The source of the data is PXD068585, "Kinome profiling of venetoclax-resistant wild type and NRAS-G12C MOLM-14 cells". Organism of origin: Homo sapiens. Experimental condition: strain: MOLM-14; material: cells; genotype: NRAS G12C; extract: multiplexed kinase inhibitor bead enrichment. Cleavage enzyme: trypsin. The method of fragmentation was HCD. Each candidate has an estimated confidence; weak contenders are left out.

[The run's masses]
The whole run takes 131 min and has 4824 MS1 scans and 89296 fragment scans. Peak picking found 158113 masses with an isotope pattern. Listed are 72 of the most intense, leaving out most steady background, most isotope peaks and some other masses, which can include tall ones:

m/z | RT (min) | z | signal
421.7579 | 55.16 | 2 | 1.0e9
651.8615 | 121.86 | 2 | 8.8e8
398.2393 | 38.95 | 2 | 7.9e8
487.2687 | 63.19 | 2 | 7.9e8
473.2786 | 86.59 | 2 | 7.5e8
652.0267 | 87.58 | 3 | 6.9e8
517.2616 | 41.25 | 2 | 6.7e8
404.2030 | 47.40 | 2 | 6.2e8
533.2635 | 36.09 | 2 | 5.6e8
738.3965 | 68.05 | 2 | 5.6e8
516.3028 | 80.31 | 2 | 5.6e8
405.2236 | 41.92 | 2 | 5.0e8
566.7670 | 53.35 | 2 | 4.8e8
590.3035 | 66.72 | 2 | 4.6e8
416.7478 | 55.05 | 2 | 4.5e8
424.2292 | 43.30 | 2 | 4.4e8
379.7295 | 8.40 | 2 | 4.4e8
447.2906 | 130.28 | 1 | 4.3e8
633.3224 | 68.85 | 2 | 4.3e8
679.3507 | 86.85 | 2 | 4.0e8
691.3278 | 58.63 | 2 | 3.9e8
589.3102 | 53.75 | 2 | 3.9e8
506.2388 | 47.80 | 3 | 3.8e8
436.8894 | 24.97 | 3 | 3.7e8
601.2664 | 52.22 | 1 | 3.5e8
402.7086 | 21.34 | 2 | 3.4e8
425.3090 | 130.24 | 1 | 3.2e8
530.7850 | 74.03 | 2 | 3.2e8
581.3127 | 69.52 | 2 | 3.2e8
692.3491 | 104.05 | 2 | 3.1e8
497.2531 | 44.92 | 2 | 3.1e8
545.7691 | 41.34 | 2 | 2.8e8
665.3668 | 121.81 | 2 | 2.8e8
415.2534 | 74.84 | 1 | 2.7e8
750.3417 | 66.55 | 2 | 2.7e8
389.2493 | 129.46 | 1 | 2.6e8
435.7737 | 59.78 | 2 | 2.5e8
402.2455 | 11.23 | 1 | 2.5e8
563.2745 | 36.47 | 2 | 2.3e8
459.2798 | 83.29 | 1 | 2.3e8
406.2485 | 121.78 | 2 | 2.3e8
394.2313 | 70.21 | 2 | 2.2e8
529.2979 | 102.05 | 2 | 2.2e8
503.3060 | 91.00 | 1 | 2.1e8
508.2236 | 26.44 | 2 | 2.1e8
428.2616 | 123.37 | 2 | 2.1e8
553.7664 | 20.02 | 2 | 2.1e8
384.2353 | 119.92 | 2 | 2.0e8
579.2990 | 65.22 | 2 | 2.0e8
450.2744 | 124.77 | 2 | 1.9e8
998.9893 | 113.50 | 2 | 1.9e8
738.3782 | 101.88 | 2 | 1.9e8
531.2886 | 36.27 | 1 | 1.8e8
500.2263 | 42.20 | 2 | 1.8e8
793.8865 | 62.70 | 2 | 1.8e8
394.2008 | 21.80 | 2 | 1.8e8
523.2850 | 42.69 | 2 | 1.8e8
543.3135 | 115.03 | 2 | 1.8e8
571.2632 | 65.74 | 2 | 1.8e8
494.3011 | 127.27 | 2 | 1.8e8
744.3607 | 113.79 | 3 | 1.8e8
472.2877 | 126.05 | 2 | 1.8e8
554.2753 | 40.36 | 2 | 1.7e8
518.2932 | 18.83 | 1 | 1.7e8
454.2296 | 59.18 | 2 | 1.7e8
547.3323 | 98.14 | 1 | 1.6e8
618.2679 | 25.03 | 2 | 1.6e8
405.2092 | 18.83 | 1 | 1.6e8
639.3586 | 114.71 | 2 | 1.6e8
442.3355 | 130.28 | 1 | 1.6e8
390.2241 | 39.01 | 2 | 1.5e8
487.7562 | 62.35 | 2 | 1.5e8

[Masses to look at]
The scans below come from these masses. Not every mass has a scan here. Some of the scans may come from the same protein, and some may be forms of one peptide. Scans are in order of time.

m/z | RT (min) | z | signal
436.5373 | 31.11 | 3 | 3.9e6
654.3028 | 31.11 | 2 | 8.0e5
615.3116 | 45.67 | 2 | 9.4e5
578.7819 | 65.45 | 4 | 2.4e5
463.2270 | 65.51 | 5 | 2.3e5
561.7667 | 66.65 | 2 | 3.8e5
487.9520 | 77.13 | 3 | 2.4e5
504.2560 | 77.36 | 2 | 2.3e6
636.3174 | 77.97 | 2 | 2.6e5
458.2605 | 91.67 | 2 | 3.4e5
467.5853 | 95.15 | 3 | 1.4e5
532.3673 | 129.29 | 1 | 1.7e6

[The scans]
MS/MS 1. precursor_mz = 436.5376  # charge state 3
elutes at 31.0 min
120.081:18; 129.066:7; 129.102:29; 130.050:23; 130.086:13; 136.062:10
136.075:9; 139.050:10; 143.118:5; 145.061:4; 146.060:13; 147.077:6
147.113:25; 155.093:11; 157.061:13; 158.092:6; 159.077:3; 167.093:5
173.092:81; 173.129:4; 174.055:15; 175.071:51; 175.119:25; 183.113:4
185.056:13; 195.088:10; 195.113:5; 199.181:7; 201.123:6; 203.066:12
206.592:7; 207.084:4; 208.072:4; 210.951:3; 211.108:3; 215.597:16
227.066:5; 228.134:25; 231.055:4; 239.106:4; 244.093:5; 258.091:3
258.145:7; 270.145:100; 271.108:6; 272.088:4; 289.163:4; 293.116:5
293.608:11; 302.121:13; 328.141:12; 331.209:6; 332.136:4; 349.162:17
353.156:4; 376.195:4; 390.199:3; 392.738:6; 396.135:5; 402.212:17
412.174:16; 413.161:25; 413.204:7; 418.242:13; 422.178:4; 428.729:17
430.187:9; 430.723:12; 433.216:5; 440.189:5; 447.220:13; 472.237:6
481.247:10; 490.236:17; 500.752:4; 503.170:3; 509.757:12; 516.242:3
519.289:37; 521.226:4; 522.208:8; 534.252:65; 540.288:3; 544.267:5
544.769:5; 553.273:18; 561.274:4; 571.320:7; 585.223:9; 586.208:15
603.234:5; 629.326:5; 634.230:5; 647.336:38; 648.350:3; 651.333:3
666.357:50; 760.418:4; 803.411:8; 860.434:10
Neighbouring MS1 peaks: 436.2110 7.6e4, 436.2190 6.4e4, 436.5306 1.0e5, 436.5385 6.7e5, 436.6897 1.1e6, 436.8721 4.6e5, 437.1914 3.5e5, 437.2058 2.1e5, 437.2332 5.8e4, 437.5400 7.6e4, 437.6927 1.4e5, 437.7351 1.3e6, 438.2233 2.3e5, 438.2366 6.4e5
Best hit: DSSGTGHFTSGVR (confidence 0.99)
Fragment assignments: 120.081: F immonium | 158.092: y_1-NH3 | 175.071: a_2 | 175.119: y_1 | 185.056: b_2-H2O | 203.066: b_2 | 272.088: b_3-H2O | 331.209: y_3 | 353.156: int(GTGH) | 402.212: y_7(2+) | 418.242: y_4 | 430.723: y_8(2+) | 472.237: y_9-H2O(2+) | 481.247: y_9(2+) | 500.752: y_10-H2O(2+) | 509.757: y_10(2+) | 519.289: y_5 | 544.267: y_11-H2O(2+) | 544.769: y_11-H2O(2+) iso1 | 553.273: y_11(2+) | 648.350: y_6-H2O | 666.357: y_6 | 803.411: y_7 | 860.434: y_8

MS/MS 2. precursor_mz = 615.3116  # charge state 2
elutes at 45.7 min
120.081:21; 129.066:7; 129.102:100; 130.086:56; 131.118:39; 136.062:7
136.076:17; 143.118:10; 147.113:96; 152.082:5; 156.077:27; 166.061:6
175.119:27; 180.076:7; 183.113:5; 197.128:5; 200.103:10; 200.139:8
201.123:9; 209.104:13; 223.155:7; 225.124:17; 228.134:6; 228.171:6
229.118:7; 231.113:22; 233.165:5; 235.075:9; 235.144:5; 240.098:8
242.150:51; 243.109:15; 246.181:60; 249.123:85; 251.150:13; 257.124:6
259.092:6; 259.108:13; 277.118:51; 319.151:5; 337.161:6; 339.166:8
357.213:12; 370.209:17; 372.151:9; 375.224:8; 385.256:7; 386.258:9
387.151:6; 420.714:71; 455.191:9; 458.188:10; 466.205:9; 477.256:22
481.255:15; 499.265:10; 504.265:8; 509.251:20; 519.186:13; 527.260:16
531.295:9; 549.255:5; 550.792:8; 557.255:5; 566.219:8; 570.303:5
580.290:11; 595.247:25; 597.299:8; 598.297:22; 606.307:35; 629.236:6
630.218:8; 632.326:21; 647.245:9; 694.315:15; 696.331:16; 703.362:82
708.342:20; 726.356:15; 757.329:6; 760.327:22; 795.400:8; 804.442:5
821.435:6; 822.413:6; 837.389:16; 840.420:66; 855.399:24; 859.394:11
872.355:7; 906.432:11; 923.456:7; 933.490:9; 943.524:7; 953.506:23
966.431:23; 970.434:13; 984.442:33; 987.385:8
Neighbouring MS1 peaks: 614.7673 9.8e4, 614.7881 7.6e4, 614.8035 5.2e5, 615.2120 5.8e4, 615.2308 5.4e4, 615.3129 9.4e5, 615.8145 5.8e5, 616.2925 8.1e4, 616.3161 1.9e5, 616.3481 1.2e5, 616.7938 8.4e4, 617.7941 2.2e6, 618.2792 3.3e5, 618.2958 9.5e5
Best hit: EFLHAQEEVK (confidence 0.99)
Fragment assignments: 120.081: F immonium | 129.102: y_1-H2O | 130.086: y_1-NH3 | 147.113: y_1 | 200.103: int(AQ) | 201.123: int(EV-CO) | 209.104: int(HA) | 223.155: int(LH-CO) | 228.171: y_2-H2O | 229.118: int(EV) | 246.181: y_2 | 249.123: a_2 | 251.150: int(LH) | 259.092: int(EE) | 259.108: b_2-H2O | 277.118: b_2 | 337.161: int(HAQ) | 357.213: y_3-H2O | 375.224: y_3 | 387.151: int(QEE) | 420.714: y_7(2+) | 458.188: int(AQEE) | 466.205: int(HAQE) | 477.256: y_8(2+) | 499.265: a_4 | 504.265: y_4 | 509.251: b_4-H2O | 527.260: b_4 | 550.792: y_9(2+) | 570.303: a_5 | 580.290: b_5-H2O | 598.297: b_5 | 606.307: precursor-H2O(2+) | 632.326: y_5 | 703.362: y_6 | 708.342: b_6-H2O | 726.356: b_6 | 822.413: y_7-H2O | 837.389: b_7-H2O | 840.420: y_7 | 855.399: b_7 | 953.506: y_8 | 966.431: b_8-H2O | 984.442: b_8

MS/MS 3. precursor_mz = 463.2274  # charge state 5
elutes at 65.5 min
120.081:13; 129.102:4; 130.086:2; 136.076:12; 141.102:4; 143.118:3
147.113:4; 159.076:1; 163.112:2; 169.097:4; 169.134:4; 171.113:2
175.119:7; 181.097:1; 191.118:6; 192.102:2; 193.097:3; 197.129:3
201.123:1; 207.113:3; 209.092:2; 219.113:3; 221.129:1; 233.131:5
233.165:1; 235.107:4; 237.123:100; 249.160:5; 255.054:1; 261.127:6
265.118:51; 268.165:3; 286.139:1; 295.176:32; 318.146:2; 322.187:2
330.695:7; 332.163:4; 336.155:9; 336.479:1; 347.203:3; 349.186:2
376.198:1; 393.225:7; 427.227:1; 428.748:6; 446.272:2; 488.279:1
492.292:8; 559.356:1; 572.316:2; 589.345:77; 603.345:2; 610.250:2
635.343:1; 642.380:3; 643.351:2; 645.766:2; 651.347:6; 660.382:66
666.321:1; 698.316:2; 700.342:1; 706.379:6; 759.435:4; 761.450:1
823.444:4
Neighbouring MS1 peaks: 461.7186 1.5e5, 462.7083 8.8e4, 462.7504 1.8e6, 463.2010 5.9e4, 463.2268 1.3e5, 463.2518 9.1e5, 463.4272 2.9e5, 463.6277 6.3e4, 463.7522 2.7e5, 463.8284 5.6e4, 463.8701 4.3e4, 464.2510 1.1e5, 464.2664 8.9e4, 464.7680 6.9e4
Best hit: VADFGSATFDHEHHTTIVATR (confidence 0.90)
Fragment assignments: 120.081: F immonium | 143.118: a_2 | 171.113: b_2 | 175.119: y_1 | 286.139: b_3 | 347.203: y_3 | 446.272: y_4 | 559.356: y_5 | 700.342: y_12-NH3(2+) | 761.450: y_7
Likely co-fragmented peptide: TYAPVAFR [z=2] - 265.118: b_2 | 322.187: y_2 | 336.155: b_3 | 393.225: y_3 | 492.292: y_4 | 589.345: y_5 | 660.382: y_6 | 823.444: y_7

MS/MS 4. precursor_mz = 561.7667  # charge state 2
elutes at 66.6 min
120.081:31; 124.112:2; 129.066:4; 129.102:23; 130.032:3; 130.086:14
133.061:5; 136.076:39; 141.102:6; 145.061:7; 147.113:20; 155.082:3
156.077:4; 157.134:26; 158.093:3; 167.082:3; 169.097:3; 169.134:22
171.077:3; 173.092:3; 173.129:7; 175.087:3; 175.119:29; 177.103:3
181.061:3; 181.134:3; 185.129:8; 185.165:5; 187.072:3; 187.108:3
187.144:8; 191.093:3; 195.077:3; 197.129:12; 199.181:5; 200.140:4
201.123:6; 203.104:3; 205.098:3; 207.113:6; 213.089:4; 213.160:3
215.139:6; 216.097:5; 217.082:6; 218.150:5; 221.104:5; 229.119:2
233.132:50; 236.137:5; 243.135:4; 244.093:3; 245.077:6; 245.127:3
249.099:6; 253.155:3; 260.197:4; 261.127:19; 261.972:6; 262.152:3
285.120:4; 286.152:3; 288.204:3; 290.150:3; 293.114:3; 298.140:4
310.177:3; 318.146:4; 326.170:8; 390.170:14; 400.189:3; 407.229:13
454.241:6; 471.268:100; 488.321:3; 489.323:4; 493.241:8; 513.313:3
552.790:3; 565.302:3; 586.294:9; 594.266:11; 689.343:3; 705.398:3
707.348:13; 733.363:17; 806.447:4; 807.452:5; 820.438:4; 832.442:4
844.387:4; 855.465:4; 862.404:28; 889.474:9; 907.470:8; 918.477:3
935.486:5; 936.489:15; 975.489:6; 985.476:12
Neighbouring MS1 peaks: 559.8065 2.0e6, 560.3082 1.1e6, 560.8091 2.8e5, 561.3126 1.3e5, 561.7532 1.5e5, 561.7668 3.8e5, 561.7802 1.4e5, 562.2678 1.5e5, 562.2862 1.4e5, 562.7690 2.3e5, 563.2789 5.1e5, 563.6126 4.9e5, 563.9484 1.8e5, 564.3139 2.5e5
Best hit: M[Oxidation]LEFDPAQR (confidence 0.99)
Fragment assignments: 120.081: F immonium | 158.093: y_1-NH3 | 175.119: y_1 | 197.129: b_2-CH4SO | 233.132: a_2 | 236.137: y_4(2+) | 261.127: b_2 | 286.152: y_2-NH3 | 326.170: b_3-CH4SO | 390.170: b_3 | 454.241: y_4-NH3 | 471.268: y_4 | 586.294: y_5 | 733.363: y_6 | 844.387: y_7-H2O | 862.404: y_7 | 975.489: y_8

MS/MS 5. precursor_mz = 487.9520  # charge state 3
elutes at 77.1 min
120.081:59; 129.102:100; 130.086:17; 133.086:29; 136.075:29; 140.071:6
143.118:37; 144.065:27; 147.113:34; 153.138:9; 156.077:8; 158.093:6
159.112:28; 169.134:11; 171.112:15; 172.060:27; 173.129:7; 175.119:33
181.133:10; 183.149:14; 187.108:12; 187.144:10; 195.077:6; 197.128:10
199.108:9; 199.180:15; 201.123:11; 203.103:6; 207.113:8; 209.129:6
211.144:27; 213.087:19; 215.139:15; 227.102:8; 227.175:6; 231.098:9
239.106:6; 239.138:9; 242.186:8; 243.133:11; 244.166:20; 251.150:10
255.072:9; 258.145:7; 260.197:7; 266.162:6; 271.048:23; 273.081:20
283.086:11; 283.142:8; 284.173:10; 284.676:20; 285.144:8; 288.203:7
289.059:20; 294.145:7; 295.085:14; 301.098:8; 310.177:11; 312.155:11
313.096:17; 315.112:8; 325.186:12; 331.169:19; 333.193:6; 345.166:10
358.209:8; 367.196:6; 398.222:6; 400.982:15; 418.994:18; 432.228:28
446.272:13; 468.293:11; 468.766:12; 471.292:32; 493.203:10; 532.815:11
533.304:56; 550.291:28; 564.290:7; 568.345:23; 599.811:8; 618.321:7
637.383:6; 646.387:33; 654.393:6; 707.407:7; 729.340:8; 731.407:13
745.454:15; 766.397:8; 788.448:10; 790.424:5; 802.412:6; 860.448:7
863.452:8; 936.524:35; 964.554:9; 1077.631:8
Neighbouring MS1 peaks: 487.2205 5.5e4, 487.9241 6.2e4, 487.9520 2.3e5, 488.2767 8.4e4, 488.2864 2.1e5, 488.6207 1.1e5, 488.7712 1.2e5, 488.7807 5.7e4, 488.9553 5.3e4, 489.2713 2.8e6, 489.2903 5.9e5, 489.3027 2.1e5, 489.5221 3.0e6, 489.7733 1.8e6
Best hit: [Acetyl]-ELLKPNASVALHK (confidence 0.90)
Fragment assignments: 129.102: y_1-H2O | 130.086: y_1-NH3 | 144.065: a_1 | 147.113: y_1 | 172.060: b_1 | 266.162: y_2-H2O | 284.173: y_2 | 285.144: b_2 | 468.293: y_4 | 468.766: y_9(2+) | 532.815: y_10(2+) | 533.304: b_10(2+) | 637.383: y_12-NH3(2+) | 654.393: y_6 | 936.524: y_9

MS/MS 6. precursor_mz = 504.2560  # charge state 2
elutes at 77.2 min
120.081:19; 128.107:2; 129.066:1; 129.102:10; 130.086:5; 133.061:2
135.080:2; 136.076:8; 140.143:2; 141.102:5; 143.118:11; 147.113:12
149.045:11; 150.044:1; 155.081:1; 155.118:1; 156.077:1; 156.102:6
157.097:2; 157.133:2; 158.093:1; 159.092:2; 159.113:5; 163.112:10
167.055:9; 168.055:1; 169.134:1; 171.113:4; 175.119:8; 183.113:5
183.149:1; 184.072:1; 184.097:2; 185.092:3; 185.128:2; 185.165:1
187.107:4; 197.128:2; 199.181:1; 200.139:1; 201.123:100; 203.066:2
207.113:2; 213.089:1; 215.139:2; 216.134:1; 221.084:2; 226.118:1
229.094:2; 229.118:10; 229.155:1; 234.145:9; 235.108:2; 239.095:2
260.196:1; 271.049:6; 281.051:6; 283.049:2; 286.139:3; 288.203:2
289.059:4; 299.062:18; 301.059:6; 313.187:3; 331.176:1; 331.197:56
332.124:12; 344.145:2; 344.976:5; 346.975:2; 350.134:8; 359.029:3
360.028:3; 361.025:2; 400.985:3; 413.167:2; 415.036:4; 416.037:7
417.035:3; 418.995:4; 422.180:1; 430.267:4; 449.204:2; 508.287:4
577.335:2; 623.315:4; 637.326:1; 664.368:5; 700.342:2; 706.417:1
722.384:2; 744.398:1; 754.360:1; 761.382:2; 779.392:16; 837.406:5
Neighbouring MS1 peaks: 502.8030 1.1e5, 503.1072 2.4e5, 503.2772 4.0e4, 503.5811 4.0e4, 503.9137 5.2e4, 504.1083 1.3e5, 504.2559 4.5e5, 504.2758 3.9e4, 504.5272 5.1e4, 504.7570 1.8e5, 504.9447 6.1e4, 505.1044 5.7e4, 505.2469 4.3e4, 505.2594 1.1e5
Best hit: DIDSFVPSK (confidence 0.99)
Fragment assignments: 120.081: F immonium | 129.102: y_1-H2O | 130.086: y_1-NH3 | 147.113: y_1 | 157.097: int(PS-CO) | 169.134: int(VP-CO) | 185.092: int(PS) | 197.128: int(VP) | 201.123: a_2 | 203.066: int(DS) | 207.113: int(SF-CO) | 216.134: y_2-H2O | 229.118: b_2 | 234.145: y_2 | 235.108: int(SF) | 313.187: y_3-H2O | 331.197: y_3 | 332.124: int(DSF-H2O) | 344.145: b_3 | 350.134: int(DSF) | 413.167: b_4-H2O | 430.267: y_4 | 449.204: int(DSFV) | 577.335: y_5 | 664.368: y_6 | 761.382: y_7-H2O | 779.392: y_7

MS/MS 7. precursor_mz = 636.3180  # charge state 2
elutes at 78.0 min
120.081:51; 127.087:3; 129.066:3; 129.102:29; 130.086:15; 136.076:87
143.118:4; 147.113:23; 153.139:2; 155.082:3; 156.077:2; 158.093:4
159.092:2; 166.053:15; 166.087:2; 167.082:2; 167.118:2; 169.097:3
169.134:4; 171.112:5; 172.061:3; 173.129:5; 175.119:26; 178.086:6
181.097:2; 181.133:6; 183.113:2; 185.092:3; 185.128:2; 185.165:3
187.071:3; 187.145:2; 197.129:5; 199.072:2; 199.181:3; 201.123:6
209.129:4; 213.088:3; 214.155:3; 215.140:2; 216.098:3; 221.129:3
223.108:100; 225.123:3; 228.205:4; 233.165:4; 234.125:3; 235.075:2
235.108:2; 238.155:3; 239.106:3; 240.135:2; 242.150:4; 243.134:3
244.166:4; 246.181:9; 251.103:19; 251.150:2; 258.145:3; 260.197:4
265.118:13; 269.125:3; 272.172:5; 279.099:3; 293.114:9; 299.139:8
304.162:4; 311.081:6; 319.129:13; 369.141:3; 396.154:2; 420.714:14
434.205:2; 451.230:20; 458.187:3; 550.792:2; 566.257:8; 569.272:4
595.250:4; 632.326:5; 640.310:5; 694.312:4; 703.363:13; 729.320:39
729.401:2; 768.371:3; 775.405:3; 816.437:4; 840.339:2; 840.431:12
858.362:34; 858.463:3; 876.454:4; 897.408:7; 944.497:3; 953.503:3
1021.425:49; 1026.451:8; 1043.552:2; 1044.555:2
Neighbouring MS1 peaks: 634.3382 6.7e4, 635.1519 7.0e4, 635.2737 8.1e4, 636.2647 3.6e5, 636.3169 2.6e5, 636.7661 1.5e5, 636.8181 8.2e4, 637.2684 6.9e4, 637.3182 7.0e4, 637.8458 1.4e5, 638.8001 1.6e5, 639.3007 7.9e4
Compared with scan 2, this peptide measures about 42.01 Da heavier. Recurring here: that scan's y_1, y_2, y_5, y_6, y_7(2+), y_8 and y_9(2+). Moved by the same mass: that scan's b_2 to 319.129, b_4 to 569.272, b_5 to 640.310, b_6 to 768.371, b_7 to 897.408.
Best hit: [Acetyl]-EFLHAQEEVK (confidence 0.90)
Fragment assignments: 120.081: F immonium | 129.102: y_1-H2O | 130.086: y_1-NH3 | 147.113: y_1 | 172.061: b_1 | 246.181: y_2 | 319.129: b_2 | 420.714: y_7(2+) | 458.187: int(AQEE) | 550.792: y_9(2+) | 569.272: b_4 | 632.326: y_5 | 640.310: b_5 | 703.363: y_6 | 768.371: b_6 | 897.408: b_7 | 953.503: y_8 | 1026.451: b_8

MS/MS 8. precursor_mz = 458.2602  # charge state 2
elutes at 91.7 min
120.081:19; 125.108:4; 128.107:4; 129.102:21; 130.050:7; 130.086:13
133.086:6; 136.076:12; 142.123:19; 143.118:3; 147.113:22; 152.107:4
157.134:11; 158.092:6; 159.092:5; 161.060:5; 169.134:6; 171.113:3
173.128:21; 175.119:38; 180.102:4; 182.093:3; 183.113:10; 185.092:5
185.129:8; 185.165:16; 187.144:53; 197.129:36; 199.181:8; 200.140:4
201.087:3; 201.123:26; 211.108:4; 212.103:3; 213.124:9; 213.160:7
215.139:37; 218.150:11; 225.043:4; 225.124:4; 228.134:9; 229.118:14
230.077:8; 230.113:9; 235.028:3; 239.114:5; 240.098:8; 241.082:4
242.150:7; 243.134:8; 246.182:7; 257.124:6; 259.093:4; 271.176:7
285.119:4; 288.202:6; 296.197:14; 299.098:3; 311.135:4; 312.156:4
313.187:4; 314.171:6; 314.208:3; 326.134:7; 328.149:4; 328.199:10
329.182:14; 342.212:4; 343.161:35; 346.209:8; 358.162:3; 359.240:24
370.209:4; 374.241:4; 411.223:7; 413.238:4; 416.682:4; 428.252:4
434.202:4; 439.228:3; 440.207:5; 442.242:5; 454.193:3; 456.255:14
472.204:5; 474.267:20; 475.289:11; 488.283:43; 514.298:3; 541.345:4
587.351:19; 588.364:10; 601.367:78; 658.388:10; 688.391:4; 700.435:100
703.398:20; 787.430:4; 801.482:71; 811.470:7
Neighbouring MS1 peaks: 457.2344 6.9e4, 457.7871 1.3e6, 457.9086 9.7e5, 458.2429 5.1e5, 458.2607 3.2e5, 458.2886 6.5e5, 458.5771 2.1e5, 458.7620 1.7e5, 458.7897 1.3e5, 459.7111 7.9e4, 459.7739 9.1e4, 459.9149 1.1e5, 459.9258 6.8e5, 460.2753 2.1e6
Best hit: [Acetyl]-GIDLTQVK (confidence 0.35)
Fragment assignments: 129.102: y_1-H2O | 130.086: y_1-NH3 | 147.113: y_1 | 185.129: a_2 | 213.124: b_2 | 246.182: y_2 | 328.149: b_3 | 374.241: y_3 | 475.289: y_4 | 703.398: y_6

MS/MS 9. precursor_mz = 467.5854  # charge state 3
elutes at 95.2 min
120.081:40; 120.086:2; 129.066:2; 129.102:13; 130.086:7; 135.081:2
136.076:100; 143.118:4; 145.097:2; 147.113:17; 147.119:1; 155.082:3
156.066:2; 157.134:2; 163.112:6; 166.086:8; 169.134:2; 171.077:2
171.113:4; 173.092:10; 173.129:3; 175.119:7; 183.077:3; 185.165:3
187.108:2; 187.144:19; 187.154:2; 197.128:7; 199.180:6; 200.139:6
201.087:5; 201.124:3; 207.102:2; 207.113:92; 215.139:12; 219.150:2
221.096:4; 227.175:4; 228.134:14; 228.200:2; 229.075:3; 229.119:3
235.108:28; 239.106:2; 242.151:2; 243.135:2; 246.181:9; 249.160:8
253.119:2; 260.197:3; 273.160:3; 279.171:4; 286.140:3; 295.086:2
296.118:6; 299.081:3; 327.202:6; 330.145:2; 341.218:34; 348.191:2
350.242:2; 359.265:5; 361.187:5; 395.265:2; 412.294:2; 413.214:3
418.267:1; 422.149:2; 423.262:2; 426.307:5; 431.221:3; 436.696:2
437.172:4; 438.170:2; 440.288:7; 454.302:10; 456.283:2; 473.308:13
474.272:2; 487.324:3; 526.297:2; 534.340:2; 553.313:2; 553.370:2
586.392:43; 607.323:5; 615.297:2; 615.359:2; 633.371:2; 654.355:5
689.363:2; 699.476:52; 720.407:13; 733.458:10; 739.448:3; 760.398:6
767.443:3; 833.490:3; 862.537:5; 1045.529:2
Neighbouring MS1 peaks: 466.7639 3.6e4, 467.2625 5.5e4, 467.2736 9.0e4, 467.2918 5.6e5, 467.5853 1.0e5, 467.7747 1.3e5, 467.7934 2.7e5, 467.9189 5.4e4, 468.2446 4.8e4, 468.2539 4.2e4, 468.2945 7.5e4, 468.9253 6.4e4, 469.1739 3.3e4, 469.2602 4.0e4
Best hit: EILDGLAYIHEK (confidence 0.98)
Fragment assignments: 129.102: y_1-H2O | 130.086: y_1-NH3 | 136.076: Y immonium | 147.113: y_1 | 207.113: y_3(2+) | 215.139: a_2 | 242.151: int(GLA) | 243.135: b_2 | 286.140: int(LDG) | 348.191: int(LAY) | 413.214: y_3 | 526.297: y_4 | 689.363: y_5 | 760.398: y_6 | 1045.529: y_9

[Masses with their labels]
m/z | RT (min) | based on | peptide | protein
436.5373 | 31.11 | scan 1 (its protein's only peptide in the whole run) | DSSGTGHFTSGVR | GSK3B (rests on one peptide)
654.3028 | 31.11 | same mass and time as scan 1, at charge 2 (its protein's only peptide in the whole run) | DSSGTGHFTSGVR | GSK3B (rests on one peptide)
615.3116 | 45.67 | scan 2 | EFLHAQEEVK | PSMC4
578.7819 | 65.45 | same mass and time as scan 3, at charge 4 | VADFGSATFDHEHHTTIVATR | CLK3
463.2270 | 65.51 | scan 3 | VADFGSATFDHEHHTTIVATR | CLK3
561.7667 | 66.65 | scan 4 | M[Oxidation]LEFDPAQR | CLK3
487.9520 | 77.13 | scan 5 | [Acetyl]-ELLKPNASVALHK | PSMC4
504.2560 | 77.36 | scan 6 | DIDSFVPSK | DLAT
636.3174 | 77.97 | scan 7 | [Acetyl]-EFLHAQEEVK | PSMC4
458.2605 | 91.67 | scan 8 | [Acetyl]-GIDLTQVK (only a guess) | DLAT, if the peptide is right
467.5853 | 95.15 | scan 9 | EILDGLAYIHEK | EIF2AK4
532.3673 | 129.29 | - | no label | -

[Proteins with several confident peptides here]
- Scans 2, 5 and 7: 2 peptides of 26S proteasome regulatory subunit 6B (PSMC4, P43686). These scans cover residues 71-80 and 122-134 of its 418 residues.
- Scans 3 and 4: 2 peptides of Dual specificity protein kinase CLK3 (CLK3, P49761). These scans cover residues 318-338 and 452-460 of its 490 residues.